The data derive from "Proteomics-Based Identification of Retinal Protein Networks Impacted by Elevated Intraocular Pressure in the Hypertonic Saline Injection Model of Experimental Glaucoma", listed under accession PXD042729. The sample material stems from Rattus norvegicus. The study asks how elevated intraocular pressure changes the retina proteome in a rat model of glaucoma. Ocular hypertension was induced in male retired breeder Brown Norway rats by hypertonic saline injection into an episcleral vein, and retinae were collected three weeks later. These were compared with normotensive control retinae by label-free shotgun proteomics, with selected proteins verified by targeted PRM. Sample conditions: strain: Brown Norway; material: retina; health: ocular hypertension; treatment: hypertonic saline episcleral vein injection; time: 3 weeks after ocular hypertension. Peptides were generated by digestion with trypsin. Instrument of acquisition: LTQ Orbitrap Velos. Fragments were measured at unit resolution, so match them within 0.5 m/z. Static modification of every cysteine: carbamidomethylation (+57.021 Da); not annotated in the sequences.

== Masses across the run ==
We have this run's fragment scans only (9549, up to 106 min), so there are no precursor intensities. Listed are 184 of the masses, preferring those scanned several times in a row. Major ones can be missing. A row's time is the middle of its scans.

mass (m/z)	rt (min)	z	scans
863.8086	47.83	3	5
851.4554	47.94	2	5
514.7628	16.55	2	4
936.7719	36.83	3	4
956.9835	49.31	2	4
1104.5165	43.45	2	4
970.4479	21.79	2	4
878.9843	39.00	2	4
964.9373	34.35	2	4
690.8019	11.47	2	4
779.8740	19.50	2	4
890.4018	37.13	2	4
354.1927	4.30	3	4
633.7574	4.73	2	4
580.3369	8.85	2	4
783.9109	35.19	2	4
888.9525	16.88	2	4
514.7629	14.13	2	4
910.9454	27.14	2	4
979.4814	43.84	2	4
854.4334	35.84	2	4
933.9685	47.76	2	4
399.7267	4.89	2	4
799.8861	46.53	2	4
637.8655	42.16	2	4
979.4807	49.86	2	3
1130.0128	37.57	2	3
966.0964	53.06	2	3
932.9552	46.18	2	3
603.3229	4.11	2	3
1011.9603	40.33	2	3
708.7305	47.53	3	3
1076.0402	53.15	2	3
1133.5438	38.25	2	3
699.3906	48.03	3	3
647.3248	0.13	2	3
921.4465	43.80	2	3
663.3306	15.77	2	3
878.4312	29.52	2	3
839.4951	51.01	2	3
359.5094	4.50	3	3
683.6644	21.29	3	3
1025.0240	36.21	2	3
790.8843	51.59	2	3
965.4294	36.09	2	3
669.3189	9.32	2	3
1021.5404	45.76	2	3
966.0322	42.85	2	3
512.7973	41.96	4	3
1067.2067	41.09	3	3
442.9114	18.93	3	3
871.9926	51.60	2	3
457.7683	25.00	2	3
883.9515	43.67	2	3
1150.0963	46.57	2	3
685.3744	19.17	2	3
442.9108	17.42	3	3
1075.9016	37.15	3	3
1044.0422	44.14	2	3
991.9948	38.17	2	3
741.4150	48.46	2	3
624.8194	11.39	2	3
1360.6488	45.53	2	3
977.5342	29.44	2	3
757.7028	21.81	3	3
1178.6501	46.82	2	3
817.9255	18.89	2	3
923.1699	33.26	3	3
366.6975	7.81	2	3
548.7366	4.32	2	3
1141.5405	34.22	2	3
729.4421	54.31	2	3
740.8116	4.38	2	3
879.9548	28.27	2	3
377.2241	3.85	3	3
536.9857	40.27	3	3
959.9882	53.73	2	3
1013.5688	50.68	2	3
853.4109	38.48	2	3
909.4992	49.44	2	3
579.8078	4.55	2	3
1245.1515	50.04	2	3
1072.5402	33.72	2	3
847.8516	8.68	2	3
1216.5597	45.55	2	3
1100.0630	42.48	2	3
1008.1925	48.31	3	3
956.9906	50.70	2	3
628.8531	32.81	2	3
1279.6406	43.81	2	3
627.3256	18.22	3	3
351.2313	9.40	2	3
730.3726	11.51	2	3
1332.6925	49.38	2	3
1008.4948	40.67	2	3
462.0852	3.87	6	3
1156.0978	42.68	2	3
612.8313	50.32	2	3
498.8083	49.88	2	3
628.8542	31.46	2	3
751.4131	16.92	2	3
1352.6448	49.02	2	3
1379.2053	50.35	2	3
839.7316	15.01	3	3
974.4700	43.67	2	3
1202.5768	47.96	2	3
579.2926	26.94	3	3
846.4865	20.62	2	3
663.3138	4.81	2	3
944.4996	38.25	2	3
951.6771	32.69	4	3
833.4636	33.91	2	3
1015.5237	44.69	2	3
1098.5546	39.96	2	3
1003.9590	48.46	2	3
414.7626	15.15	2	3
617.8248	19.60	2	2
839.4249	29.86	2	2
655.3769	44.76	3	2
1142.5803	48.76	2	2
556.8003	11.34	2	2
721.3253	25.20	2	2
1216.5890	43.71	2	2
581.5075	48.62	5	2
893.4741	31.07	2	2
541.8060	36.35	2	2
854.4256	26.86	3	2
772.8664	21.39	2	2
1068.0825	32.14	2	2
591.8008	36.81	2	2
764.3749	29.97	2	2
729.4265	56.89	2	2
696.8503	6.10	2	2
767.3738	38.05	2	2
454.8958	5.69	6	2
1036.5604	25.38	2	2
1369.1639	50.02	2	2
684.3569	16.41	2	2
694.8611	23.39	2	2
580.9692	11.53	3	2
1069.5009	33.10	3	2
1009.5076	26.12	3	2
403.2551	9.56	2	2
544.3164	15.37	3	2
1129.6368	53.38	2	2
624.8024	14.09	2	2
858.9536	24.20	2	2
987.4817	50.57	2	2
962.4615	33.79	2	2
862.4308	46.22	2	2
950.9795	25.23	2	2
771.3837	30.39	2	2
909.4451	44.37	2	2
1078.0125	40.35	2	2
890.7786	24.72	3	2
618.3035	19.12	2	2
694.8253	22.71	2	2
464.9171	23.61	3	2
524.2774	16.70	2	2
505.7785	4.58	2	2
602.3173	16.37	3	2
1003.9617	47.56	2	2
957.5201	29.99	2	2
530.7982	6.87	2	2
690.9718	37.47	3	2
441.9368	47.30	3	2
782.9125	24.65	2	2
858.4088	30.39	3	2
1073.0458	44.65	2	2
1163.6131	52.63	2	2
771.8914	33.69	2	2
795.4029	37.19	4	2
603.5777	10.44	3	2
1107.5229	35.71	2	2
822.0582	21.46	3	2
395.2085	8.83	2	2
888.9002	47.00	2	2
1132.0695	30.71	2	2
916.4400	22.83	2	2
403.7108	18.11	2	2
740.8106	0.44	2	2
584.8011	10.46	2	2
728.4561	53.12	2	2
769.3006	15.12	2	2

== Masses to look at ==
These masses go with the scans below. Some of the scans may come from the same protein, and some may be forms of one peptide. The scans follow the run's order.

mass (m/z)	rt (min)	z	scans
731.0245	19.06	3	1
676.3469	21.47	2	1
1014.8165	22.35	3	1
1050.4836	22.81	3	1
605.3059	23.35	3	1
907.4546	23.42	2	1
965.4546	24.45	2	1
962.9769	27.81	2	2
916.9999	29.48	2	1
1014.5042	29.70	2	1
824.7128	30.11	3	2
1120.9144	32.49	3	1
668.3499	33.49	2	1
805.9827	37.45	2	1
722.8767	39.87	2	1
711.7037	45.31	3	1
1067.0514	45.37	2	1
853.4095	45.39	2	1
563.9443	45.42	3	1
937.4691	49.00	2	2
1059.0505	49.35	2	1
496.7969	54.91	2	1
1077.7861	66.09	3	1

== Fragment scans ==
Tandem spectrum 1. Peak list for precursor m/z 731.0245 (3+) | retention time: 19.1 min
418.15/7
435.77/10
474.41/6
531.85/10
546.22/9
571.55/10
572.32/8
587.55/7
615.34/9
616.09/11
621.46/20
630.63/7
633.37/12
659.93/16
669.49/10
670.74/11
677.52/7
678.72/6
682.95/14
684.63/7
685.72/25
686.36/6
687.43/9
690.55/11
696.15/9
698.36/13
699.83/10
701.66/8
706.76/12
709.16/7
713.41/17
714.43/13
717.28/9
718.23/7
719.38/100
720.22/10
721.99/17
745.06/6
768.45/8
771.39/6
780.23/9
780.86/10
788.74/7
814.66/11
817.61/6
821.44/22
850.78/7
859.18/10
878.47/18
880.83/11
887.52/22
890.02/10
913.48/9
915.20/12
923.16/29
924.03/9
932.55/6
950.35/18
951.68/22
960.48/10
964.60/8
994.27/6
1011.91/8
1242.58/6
Match: KAEGAALSNATGAVESTSQAGDR
ID confidence: fairly confident, 90%
Alternatives: n/a
Protein: Protein kinase C and casein kinase substrate in neurons protein 1 (Pacsin1, Q9Z0W5)
Labelled peaks:
418.15 y4
546.22 y5
615.34 y6-H2O
621.46 b14^2+
633.37 y6
717.28 y7-NH3
780.23 b17^2+
821.44 y8
887.52 b19^2+
913.48 b10
923.16 b20^2+ or y20-H2O^2+
950.35 y9
951.68 b21^2+

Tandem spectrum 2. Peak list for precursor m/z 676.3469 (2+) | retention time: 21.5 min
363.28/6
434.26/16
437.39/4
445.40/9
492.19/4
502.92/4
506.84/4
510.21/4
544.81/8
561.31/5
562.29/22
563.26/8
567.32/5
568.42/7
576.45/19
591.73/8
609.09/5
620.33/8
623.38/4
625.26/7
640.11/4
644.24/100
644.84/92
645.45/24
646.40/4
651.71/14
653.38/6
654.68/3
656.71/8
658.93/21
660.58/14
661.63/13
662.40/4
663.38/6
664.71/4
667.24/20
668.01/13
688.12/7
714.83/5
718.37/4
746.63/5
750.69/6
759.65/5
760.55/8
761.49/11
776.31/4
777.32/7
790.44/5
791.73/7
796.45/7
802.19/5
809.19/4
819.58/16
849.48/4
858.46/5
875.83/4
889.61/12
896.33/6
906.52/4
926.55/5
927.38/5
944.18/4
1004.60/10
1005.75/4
Match: SLM[+15.9949]DEVVKATSR
ID confidence: confident, 99%
Alternatives: n/a
Protein: Phosphoglycerate kinase 1 (Pgk1, P16617)
Labelled peaks:
363.28 y3
434.26 y4
445.40 y8^2+
562.29 y5
563.26 y5 iso1
576.45 y10^2+
663.38 a6
667.24 p-H2O^2+
760.55 y7
790.44 b7
889.61 y8
1004.60 y9
1005.75 y9 iso1

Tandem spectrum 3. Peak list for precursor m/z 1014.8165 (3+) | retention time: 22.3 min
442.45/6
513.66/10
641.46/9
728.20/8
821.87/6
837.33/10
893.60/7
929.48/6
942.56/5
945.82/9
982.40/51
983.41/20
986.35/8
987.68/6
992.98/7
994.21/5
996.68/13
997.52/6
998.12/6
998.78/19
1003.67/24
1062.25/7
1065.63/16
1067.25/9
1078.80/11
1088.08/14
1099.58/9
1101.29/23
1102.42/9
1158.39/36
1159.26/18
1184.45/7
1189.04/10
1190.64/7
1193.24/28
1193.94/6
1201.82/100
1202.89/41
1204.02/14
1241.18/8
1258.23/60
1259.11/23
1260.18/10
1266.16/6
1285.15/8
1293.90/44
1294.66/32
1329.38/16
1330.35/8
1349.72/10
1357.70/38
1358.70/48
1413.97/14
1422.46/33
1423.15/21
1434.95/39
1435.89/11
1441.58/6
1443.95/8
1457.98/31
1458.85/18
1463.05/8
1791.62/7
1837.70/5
Match: KAEGAALSNATGAVESTSQAGDRGSVSSYDR
ID confidence: confident, 99%
Alternatives: n/a
Protein: Protein kinase C and casein kinase substrate in neurons protein 1 (Pacsin1, Q9Z0W5)
Labelled peaks:
513.66 y9^2+
641.46 b7
728.20 b8
837.33 y16^2+
986.35 y19^2+
1065.63 y21^2+
1101.29 y22^2+
1158.39 y23^2+
1201.82 y24^2+
1258.23 y25^2+
1293.90 y26^2+
1329.38 y27^2+
1357.70 y28^2+
1422.46 y29^2+
1434.95 b30^2+
1457.98 y30^2+

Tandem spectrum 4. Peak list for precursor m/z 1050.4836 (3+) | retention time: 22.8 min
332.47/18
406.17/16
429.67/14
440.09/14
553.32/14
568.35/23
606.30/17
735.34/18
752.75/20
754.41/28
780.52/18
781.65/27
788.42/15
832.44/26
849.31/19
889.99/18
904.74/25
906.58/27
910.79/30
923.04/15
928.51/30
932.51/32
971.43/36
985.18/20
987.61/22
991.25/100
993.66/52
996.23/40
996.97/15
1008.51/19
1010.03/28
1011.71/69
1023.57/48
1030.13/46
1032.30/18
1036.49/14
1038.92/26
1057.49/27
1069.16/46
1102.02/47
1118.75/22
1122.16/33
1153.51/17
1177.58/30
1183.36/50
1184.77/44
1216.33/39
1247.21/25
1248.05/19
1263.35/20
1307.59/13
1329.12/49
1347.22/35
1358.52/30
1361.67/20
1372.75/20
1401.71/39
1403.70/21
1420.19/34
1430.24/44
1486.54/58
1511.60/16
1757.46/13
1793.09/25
Match: KKSPATPQAKPEGAAGAAAEEEEDEYSGGLC isolated at M+1
ID confidence: doubtful, 35%
Alternatives: KKSPATPQ[+0.9840]AKPEGAAGAAAEEEEDEYSGGLC (doubtful, 20%)
The extra dalton could be deamidation or an isotope peak.
Protein: Gamma-soluble NSF attachment protein (Napg, A6IXL2), if the peptide is right
Labelled peaks under the best match:
406.17 y4
991.25 b30^3+
996.23 b21^2+
1247.21 b25^2+
1329.12 b26^2+
1420.19 b29-H2O^2+
1757.46 y17

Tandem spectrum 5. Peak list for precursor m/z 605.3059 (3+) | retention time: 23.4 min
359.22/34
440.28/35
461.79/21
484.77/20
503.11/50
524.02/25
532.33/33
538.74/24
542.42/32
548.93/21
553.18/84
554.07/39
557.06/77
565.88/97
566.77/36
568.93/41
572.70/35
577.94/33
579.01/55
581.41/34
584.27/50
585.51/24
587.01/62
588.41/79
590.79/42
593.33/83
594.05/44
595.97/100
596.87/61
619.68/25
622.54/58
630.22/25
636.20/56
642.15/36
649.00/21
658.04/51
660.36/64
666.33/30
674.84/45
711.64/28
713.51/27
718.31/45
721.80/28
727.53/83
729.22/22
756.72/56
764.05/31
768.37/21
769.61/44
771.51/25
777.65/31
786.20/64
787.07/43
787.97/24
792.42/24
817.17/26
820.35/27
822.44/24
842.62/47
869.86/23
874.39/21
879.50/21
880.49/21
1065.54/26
Match: ELEQAIRGADAQEDLR
ID confidence: confident, 99%
Alternatives: n/a
Protein: Protein kinase C and casein kinase substrate in neurons protein 1 (Pacsin1, Q9Z0W5)
Labelled peaks:
484.77 b9^2+
532.33 y4
542.42 b10^2+
565.88 y10^2+
577.94 b11^2+
622.54 y11^2+
642.15 b12^2+
649.00 y12-H2O^2+
658.04 y12^2+
660.36 y5
721.80 y13^2+
764.05 b14^2+
820.35 b15^2+
822.44 b7-H2O
879.50 b8-H2O
1065.54 b10-H2O

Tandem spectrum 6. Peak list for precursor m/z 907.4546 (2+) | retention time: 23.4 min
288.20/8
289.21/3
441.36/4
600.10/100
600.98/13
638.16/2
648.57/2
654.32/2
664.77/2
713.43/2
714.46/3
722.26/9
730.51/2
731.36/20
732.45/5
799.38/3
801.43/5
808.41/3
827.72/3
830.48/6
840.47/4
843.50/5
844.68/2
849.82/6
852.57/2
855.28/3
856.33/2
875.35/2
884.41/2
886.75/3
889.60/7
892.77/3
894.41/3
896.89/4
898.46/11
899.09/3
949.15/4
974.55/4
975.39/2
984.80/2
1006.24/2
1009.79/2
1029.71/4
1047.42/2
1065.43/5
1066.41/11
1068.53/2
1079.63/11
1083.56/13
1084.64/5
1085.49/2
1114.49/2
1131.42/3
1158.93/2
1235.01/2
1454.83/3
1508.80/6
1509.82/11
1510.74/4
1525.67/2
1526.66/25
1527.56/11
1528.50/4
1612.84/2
Match: ELEQAIRGADAQEDLR
ID confidence: fairly confident, 90%
Alternatives: n/a
Protein: Protein kinase C and casein kinase substrate in neurons protein 1 (Pacsin1, Q9Z0W5)
Labelled peaks:
288.20 y2
722.26 y13^2+
731.36 y6
732.45 y6 iso1
840.47 b7
898.46 p-H2O^2+
974.55 y9
975.39 y9 iso1
1066.41 b10-NH3
1083.56 b10
1084.64 b10 iso1
1508.80 b14-H2O
1509.82 b14-NH3
1510.74 b14-NH3 iso1
1526.66 b14
1527.56 b14 iso1

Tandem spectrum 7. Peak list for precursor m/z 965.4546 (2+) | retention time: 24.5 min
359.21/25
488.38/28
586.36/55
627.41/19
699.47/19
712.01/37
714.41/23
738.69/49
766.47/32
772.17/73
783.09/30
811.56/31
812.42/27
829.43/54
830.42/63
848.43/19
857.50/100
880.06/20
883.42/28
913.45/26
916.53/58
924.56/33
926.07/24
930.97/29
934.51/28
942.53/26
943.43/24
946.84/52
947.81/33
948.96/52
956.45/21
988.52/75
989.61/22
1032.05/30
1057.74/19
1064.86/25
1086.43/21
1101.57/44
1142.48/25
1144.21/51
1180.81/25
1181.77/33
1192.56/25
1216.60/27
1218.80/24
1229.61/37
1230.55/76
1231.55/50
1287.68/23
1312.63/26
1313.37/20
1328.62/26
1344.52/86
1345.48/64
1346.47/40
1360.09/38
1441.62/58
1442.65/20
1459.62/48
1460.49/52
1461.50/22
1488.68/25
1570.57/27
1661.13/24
Match: AKASLN[+0.9840]GADIYSGCCTLK
ID confidence: fairly confident, 90%
Alternatives: n/a
Protein: Heterogeneous nuclear ribonucleoprotein L (Hnrnpl, F1LQ48)
Labelled peaks:
586.36 b6
714.41 b8
829.43 b9
830.42 y15^2+
924.56 b10-H2O
942.53 b10
956.45 p-H2O^2+
988.52 y8
989.61 y8 iso1
1101.57 y9
1192.56 b12
1216.60 y10
1287.68 y11
1344.52 y12
1345.48 y12 iso1
1459.62 y13
1460.49 y13 iso1

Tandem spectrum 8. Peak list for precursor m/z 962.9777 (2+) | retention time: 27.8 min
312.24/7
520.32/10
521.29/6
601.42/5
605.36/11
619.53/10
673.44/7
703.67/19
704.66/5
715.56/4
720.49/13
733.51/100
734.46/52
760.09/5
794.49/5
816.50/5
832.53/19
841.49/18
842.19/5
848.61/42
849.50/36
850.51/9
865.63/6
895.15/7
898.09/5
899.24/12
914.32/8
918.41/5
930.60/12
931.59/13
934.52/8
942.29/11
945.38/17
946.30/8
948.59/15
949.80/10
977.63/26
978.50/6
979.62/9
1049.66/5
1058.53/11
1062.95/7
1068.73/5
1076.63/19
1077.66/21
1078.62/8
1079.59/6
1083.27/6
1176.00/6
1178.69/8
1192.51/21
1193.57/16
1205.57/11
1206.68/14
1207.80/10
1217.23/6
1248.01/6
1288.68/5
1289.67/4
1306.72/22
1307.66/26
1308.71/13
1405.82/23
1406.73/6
Match: SSVEQALNTFTEIAASEK
ID confidence: tentative, 40%
Alternatives: n/a
Protein: Tetratricopeptide repeat domain 21B (Ttc21b, A0A8I6GBB8), if the peptide is right
Labelled peaks:
601.42 y6-NH3
715.56 b7
848.61 y8
930.60 b9
977.63 y9-H2O
1049.66 a10
1077.66 b10
1178.69 b11
1306.72 y12-NH3
1307.66 b12
1308.71 b12 iso1

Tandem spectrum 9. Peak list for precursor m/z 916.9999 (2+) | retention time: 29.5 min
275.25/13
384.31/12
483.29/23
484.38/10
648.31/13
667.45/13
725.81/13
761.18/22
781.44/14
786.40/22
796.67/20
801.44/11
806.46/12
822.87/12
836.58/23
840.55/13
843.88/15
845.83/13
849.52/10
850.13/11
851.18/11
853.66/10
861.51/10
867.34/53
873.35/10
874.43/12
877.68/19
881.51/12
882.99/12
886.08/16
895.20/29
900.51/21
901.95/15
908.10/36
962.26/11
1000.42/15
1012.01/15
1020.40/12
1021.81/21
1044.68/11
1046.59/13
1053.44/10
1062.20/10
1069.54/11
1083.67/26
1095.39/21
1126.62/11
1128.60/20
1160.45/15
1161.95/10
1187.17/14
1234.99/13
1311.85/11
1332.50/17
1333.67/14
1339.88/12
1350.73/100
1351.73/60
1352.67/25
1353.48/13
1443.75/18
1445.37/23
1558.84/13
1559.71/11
Match: IKAAVPSIKFCLDN[+0.9840]GAK
ID confidence: confident, 98%
Alternatives: n/a
Protein: Phosphoglycerate kinase 1 (Pgk1, P16617)
Labelled peaks:
275.25 y3
384.31 b4
483.29 b5
484.38 b5 iso1
667.45 b7
761.18 y7-NH3 or y14^2+
796.67 y15^2+
908.10 p-H2O^2+
1053.44 y9
1350.73 y12
1351.73 y12 iso1
1443.75 b13
1558.84 b14
1559.71 b14 iso1

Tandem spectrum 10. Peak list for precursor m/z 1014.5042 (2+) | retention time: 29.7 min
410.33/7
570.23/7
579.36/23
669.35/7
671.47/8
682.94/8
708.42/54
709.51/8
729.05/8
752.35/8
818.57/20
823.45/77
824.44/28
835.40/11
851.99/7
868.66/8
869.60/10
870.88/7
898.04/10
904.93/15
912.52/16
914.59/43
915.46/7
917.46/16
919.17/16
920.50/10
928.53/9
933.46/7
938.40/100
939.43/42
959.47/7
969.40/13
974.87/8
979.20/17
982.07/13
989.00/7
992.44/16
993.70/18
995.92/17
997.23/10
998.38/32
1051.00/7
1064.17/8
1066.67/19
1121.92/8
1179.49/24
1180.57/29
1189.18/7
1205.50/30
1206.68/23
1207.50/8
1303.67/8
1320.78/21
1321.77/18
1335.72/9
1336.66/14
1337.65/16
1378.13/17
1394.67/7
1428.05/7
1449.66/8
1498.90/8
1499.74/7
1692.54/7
Match: SLSQNYGVLKN[+0.9840]DEGIAYR
ID confidence: confident, 98%
Alternatives: n/a
Protein: Peroxiredoxin-2 (Prdx2, P35704)
Labelled peaks:
579.36 y5
708.42 y6
709.51 y6 iso1
823.45 y7
824.44 y7 iso1
870.88 y15^2+
914.59 y16^2+
920.50 y8-H2O
938.40 y8
939.43 y8 iso1
1066.67 y9
1179.49 y10
1205.50 b11
1206.68 b11 iso1
1303.67 b12-NH3
1320.78 b12
1321.77 b12 iso1
1335.72 y12
1449.66 b13
1498.90 y13
1499.74 y13 iso1

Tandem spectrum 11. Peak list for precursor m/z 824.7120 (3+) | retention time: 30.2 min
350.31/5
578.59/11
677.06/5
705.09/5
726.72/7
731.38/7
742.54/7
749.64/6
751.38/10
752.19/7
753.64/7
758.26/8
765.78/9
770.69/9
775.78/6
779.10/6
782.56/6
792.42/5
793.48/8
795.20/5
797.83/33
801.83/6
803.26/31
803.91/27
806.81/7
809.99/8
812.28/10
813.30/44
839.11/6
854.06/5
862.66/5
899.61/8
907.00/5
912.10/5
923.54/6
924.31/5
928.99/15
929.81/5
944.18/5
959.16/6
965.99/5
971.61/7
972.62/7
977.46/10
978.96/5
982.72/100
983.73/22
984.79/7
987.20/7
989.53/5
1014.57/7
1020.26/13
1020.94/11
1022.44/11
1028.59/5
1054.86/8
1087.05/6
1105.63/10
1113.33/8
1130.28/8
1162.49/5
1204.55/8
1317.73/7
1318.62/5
Match: none found

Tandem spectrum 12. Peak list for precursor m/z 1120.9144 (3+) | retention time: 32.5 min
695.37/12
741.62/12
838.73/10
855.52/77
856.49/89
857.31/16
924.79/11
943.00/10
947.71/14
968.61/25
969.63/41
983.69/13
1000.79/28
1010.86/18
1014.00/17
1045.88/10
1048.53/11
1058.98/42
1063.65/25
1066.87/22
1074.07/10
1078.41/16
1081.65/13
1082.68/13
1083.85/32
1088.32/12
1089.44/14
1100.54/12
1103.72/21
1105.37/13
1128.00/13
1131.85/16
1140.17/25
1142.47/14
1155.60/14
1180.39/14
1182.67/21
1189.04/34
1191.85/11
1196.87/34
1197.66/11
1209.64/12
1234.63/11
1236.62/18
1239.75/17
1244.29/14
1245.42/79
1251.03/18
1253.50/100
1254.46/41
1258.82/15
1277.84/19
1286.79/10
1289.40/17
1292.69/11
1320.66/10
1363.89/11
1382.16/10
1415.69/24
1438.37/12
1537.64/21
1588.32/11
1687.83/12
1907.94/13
Match: VICILSHPIKNTNDANSCQIIIPQNQVNR isolated at M+1
ID confidence: doubtful, 10%
Alternatives: VICILSHPIKNTNDAN[+0.9840]SCQIIIPQNQVNR (doubtful, 10%); VICILSHPIKNTN[+0.9840]DANSCQIIIPQNQVNR (doubtful, 5%); VICILSHPIKNTNDANSCQIIIPQN[+0.9840]QVNR (doubtful, 5%)
Protein: Rab GDP dissociation inhibitor beta (Gdi2, P50399), if the peptide is right
Labelled peaks under the best match:
855.52 y7
968.61 y8
1063.65 y9-H2O
1081.65 y9
1083.85 b19^2+
1140.17 b20^2+
1196.87 b21^2+
1244.29 b22-H2O^2+
1253.50 b22^2+
1292.69 b23-H2O^2+

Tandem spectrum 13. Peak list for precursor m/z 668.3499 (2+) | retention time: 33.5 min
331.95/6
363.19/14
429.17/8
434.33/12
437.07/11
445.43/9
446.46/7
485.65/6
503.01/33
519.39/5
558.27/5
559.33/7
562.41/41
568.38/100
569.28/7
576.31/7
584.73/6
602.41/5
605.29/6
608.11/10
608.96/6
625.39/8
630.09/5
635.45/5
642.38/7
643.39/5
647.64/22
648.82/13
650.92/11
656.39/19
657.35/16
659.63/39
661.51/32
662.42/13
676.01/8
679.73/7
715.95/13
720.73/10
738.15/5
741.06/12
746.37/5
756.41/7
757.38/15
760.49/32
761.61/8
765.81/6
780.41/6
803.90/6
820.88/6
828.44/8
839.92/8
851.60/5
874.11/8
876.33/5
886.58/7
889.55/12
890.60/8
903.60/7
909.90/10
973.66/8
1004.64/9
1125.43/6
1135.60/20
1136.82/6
Compared with scan 2, this peptide measures about 15.99 Da lighter. The peaks in common include that scan's y3, y4, y5, y7, y8, y8^2+ and y9. Shifted by that mass, divided by the ion's charge: that scan's y10^2+ to 568.38.
Match: SLMDEVVKATSR
ID confidence: confident, 99%
Alternatives: n/a
Protein: Phosphoglycerate kinase 1 (Pgk1, P16617)
Labelled peaks:
363.19 y3
429.17 b4-H2O
434.33 y4
445.43 y8^2+
503.01 y9^2+
558.27 b5-H2O
562.41 y5
568.38 y10^2+
576.31 b5
659.63 p-H2O^2+
661.51 y6
662.42 y6 iso1
756.41 b7-H2O
760.49 y7
761.61 y7 iso1
889.55 y8
890.60 y8 iso1
973.66 b9
1004.64 y9
1135.60 y10

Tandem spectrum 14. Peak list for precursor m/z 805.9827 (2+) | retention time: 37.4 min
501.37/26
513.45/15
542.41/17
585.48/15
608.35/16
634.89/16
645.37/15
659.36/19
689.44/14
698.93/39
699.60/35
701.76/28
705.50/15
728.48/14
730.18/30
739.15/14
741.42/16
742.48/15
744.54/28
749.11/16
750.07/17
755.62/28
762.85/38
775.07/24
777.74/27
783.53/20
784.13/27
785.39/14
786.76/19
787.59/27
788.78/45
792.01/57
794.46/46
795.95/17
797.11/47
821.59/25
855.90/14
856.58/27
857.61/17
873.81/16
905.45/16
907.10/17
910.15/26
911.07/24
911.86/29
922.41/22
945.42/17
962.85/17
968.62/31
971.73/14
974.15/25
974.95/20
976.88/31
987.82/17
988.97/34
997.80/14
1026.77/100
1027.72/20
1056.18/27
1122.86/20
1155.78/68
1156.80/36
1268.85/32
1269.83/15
Match: LTKIEGLQNLVNLR
ID confidence: confident, 99%
Alternatives: n/a
Protein: Protein phosphatase 1 regulatory subunit 7 (Ppp1r7, Q5HZV9)
Labelled peaks:
501.37 y4
585.48 b5
698.93 y12^2+
728.48 y6
755.62 b7
797.11 p-H2O^2+
856.58 y7
857.61 y7 iso1
997.80 b9
1026.77 y9
1027.72 y9 iso1
1155.78 y10
1156.80 y10 iso1
1268.85 y11
1269.83 y11 iso1

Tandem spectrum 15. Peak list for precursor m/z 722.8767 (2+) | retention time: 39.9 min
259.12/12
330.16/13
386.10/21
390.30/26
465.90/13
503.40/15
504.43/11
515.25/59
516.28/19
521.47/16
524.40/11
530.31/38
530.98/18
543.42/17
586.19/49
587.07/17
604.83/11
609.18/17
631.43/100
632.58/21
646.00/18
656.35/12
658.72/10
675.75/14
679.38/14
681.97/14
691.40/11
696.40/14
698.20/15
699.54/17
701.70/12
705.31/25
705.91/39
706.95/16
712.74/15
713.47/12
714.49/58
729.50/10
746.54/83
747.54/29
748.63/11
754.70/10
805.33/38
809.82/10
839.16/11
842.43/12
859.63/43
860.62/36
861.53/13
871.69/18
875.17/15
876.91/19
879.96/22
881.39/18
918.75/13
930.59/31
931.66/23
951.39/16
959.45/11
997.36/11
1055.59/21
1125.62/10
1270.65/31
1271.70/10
Match: QNKNTLLENSQR
ID confidence: fairly confident, 95%
Alternatives: n/a
Protein: Spermatogenesis-associated protein 20 (Spata20, Q6T393)
Labelled peaks:
390.30 y3
586.19 b5
587.07 b5 iso1
699.54 b6
746.54 y6
747.54 y6 iso1
859.63 y7
1055.59 b9
1125.62 b10-NH3
1270.65 b11
1271.70 b11 iso1

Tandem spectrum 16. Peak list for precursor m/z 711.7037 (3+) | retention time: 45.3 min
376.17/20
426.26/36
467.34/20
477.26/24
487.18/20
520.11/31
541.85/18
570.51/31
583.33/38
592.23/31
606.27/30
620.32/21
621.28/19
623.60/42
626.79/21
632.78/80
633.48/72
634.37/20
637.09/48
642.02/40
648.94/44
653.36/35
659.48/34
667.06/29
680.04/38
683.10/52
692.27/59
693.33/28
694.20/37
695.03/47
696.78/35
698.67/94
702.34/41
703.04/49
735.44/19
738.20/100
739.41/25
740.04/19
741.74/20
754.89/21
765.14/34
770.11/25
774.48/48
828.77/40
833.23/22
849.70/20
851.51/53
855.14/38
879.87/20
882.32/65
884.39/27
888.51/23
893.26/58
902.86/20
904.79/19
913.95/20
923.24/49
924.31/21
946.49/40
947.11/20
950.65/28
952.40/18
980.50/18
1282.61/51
Match: LQNLDALSNLTVLSM[+15.9949]QSNR
ID confidence: confident, 99%
Alternatives: n/a
Protein: Protein phosphatase 1 regulatory subunit 7 (Ppp1r7, Q5HZV9)
Labelled peaks:
376.17 y3
426.26 y7^2+
487.18 y4-NH3
541.85 b10^2+
592.23 b11^2+
642.02 b12^2+
683.10 y12^2+
698.67 b13^2+
738.20 y6
740.04 y13^2+
741.74 b14^2+
833.23 y15^2+ or y7-H2O
851.51 y7
879.87 b16^2+
913.95 b17-H2O^2+
923.24 b17^2+
946.49 y17^2+
1282.61 b12

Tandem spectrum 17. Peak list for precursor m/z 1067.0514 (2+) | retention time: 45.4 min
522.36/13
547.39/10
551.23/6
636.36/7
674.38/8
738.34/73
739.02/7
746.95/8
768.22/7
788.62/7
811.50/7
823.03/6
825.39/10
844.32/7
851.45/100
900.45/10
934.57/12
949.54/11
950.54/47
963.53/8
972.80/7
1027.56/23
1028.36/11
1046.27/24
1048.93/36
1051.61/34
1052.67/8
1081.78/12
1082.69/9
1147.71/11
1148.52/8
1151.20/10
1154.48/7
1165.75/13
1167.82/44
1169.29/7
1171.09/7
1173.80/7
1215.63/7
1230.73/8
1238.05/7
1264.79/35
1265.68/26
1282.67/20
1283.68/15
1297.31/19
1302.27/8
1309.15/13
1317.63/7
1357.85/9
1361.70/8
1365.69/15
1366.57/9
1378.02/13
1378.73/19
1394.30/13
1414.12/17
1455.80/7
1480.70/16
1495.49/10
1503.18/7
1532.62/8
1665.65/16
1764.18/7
Same neutral mass as scan 16, at another charge and at about the same time. The peaks in common include that scan's b12, y6 and y7.
Match: LQNLDALSNLTVLSM[+15.9949]QSNR
ID confidence: fairly confident, 90%
Alternatives: n/a
Protein: Protein phosphatase 1 regulatory subunit 7 (Ppp1r7, Q5HZV9)
Labelled peaks:
674.38 y12-H2O^2+
738.34 y6
851.45 y7
950.54 y8
1051.61 y9
1052.67 y9 iso1
1147.71 y10-NH3
1148.52 y10-NH3 iso1
1165.75 b11-H2O
1264.79 b12-H2O
1282.67 b12
1283.68 b12 iso1
1365.69 y12
1366.57 y12 iso1
1378.73 b13-NH3

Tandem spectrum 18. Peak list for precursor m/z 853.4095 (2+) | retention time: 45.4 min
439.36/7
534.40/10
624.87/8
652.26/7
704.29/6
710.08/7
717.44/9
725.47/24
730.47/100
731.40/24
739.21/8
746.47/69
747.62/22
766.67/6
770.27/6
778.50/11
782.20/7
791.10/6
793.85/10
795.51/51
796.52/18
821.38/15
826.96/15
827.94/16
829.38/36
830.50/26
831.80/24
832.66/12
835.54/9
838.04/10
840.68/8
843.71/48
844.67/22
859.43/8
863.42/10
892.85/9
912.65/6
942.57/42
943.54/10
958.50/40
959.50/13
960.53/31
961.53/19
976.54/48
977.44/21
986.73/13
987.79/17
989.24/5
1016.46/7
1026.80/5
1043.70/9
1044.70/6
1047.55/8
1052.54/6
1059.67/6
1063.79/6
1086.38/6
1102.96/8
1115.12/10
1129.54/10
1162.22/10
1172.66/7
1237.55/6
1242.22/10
Match: GAEEM[+15.9949]ETVIPVDIMR
ID confidence: fairly confident, 90%
Alternatives: n/a
Protein: Parkinson disease protein 7 homolog (Park7, O88767)
Labelled peaks:
534.40 y4 or b5
730.47 y6
731.40 y6 iso1
746.47 b7-H2O
747.62 b7-H2O iso1
843.71 y7
863.42 b8
942.57 y8
943.54 y8 iso1
958.50 b9-H2O
959.50 b9-H2O iso1
976.54 b9
977.44 b9 iso1
1043.70 y9
1044.70 y9 iso1

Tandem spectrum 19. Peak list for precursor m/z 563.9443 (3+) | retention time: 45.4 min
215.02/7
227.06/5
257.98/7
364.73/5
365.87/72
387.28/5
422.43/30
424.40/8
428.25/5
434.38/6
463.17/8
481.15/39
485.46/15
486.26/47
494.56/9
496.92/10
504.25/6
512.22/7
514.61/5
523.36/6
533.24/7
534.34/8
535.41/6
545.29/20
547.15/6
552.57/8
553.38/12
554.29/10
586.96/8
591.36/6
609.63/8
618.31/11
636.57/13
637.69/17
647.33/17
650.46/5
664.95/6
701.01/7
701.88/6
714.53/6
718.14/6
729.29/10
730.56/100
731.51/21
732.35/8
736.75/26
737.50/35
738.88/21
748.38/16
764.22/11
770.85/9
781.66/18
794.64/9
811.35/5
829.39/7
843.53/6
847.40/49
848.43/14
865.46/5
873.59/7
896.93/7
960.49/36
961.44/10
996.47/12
Relative to scan 18, the neutral mass is about 15.99 Da lighter. Recurring here: that scan's y6 and y7. Moved by the same mass: that scan's b8 to 847.40, b9 to 960.49.
Match: GAEEMETVIPVDIMR
ID confidence: confident, 99%
Alternatives: n/a
Protein: Parkinson disease protein 7 homolog (Park7, O88767)
Labelled peaks:
365.87 b7-H2O^2+ or y6^2+
387.28 b4
422.43 y7^2+
424.40 b8^2+
481.15 b9^2+
534.34 y4
586.96 y10^2+
636.57 b12^2+
647.33 b6
730.56 y6
731.51 y6 iso1
748.38 b7
781.66 y13^2+
829.39 b8-H2O
843.53 y7
847.40 b8
848.43 b8 iso1
960.49 b9
961.44 b9 iso1

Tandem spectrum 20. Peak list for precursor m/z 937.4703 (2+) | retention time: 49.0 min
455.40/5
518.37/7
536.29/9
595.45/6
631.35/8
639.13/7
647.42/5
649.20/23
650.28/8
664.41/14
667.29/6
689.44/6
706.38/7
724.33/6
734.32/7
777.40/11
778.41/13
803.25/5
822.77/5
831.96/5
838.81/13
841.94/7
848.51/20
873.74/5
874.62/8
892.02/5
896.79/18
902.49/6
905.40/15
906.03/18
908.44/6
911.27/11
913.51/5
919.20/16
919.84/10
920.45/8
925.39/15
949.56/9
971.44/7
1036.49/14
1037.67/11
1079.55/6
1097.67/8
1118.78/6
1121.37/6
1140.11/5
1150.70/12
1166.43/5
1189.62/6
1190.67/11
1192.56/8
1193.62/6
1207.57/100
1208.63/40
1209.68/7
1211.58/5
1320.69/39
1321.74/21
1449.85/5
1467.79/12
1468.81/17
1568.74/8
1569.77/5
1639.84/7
Match: MSSTFIGNSTAIQELFK
ID confidence: tentative, 45%
Alternatives: M[+15.9949]SATFIGNSTAIQELFK (doubtful, 30%); M[+15.9949]ASTFIGNSTAIQELFK (doubtful, 10%)
The fragments do not clearly separate these candidates.
Labelled peaks under the best match:
518.37 y4-H2O
536.29 y4
647.42 y5-NH3
649.20 b6-H2O
664.41 y5
667.29 b6
706.38 b7-H2O
724.33 b7
777.40 y6
848.51 y7
908.44 b9-NH3
925.39 b9
949.56 y8
1036.49 y9
1037.67 y9 iso1
1079.55 b11-H2O
1150.70 y10
1189.62 y11-H2O
1190.67 y11-NH3
1192.56 b12-H2O
1207.57 y11
1208.63 y11 iso1
1320.69 y12
1321.74 y12 iso1
1449.85 y13-H2O
1467.79 y13
1568.74 y14
1569.77 y14 iso1

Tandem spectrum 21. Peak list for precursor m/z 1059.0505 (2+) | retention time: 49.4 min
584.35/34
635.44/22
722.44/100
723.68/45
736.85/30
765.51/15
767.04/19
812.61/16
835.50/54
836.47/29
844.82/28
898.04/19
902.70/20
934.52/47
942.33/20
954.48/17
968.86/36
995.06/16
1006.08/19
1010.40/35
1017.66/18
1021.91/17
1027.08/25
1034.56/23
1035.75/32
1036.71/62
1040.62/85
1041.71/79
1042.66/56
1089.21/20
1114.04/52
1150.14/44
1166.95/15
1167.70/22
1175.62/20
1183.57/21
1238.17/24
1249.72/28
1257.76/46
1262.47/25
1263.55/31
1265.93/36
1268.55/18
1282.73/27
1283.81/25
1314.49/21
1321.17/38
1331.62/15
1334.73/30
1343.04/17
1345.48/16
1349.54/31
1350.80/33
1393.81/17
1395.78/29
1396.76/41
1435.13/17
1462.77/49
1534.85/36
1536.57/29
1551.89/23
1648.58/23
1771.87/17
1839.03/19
Relative to scan 17, the neutral mass is about 16.00 Da lighter. Recurring here: that scan's b12. Shifted by that mass: scan 17's y6 to 722.44, y7 to 835.50, y8 to 934.52, y9 to 1035.75, y12 to 1349.54.
Match: LQNLDALSNLTVLSMQSNR
ID confidence: confident, 99%
Alternatives: n/a
Protein: Protein phosphatase 1 regulatory subunit 7 (Ppp1r7, Q5HZV9)
Labelled peaks:
584.35 b5
635.44 y5
722.44 y6
835.50 y7
836.47 y7 iso1
934.52 y8
1035.75 y9
1183.57 b11
1282.73 b12
1283.81 b12 iso1
1331.62 y12-H2O
1349.54 y12
1395.78 b13
1462.77 y13

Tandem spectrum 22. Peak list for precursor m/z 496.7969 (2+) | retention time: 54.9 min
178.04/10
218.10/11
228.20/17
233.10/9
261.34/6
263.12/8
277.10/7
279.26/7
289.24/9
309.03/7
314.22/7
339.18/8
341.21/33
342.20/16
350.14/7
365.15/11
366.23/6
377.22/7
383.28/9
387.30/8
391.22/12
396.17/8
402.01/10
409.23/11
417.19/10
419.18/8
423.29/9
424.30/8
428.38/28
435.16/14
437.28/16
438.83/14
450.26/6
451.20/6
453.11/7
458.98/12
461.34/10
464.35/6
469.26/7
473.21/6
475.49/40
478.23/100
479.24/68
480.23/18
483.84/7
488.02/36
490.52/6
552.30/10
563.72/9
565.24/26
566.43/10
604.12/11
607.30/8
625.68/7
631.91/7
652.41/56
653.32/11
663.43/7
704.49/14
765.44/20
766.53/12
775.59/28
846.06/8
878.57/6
Match: LNISHAPLK
ID confidence: confident, 98%
Alternatives: n/a
Protein: Rho-GAP domain-containing protein (Tgap1l8, A0A8I6GKX2)
Labelled peaks:
228.20 b2
339.18 y3-H2O
341.21 b3
383.28 y7^2+
428.38 y4 or b4
488.02 p-H2O^2+
565.24 b5 or y5
652.41 y6
653.32 y6 iso1
765.44 y7
766.53 y7 iso1

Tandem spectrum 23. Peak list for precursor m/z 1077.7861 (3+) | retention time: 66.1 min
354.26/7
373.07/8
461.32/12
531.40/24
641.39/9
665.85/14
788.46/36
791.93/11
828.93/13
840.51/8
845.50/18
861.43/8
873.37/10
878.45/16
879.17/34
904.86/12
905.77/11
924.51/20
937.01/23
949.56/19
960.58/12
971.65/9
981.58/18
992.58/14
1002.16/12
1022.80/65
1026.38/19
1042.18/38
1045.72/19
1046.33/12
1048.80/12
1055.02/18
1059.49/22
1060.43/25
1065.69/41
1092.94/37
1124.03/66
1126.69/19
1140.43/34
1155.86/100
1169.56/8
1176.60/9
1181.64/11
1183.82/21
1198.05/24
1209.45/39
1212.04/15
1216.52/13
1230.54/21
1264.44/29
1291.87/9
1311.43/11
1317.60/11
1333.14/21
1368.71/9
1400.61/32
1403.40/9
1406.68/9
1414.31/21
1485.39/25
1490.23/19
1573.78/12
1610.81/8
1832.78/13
Match: unidentified

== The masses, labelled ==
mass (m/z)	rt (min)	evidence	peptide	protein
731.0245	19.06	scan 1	KAEGAALSNATGAVESTSQAGDR	Pacsin1
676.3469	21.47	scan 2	SLM[+15.9949]DEVVKATSR	Pgk1
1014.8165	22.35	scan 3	KAEGAALSNATGAVESTSQAGDRGSVSSYDR	Pacsin1
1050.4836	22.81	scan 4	KKSPATPQAKPEGAAGAAAEEEEDEYSGGLC isolated at M+1 (only a guess)	Napg, if the peptide is right
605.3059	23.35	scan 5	ELEQAIRGADAQEDLR	Pacsin1
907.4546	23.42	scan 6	ELEQAIRGADAQEDLR	Pacsin1
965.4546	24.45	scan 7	AKASLN[+0.9840]GADIYSGCCTLK	Hnrnpl
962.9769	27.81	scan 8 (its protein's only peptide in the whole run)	SSVEQALNTFTEIAASEK (only a guess)	Ttc21b, if the peptide is right (rests on one peptide)
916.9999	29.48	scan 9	IKAAVPSIKFCLDN[+0.9840]GAK	Pgk1
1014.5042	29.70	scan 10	SLSQNYGVLKN[+0.9840]DEGIAYR	Prdx2
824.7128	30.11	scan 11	not assigned	-
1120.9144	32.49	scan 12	VICILSHPIKNTNDANSCQIIIPQNQVNR isolated at M+1 (only a guess)	Gdi2, if the peptide is right
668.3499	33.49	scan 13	SLMDEVVKATSR	Pgk1
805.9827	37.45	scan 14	LTKIEGLQNLVNLR	Ppp1r7
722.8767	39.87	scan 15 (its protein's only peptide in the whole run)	QNKNTLLENSQR	Spata20 (rests on one peptide)
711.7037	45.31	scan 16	LQNLDALSNLTVLSM[+15.9949]QSNR	Ppp1r7
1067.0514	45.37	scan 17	LQNLDALSNLTVLSM[+15.9949]QSNR	Ppp1r7
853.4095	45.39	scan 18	GAEEM[+15.9949]ETVIPVDIMR	Park7
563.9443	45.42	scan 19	GAEEMETVIPVDIMR	Park7
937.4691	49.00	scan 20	MSSTFIGNSTAIQELFK (only a guess)	-
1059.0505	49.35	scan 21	LQNLDALSNLTVLSMQSNR	Ppp1r7
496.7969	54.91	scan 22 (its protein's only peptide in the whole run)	LNISHAPLK	Tgap1l8 (rests on one peptide)
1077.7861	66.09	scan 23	not assigned	-

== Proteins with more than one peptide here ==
- Scans 1, 3, 5 and 6: 3 peptides of Protein kinase C and casein kinase substrate in neurons protein 1 (Pacsin1, Q9Z0W5). These scans cover residues 267-282 and 319-349 of its 441 residues.
- Scans 2, 9 and 13: 2 peptides of Phosphoglycerate kinase 1 (Pgk1, P16617). These scans cover residues 40-56 and 354-365 of its 417 residues.
- Scans 14, 16, 17 and 21: 2 peptides of Protein phosphatase 1 regulatory subunit 7 (Ppp1r7, Q5HZV9). These scans cover residues 223-255 of its 360 residues.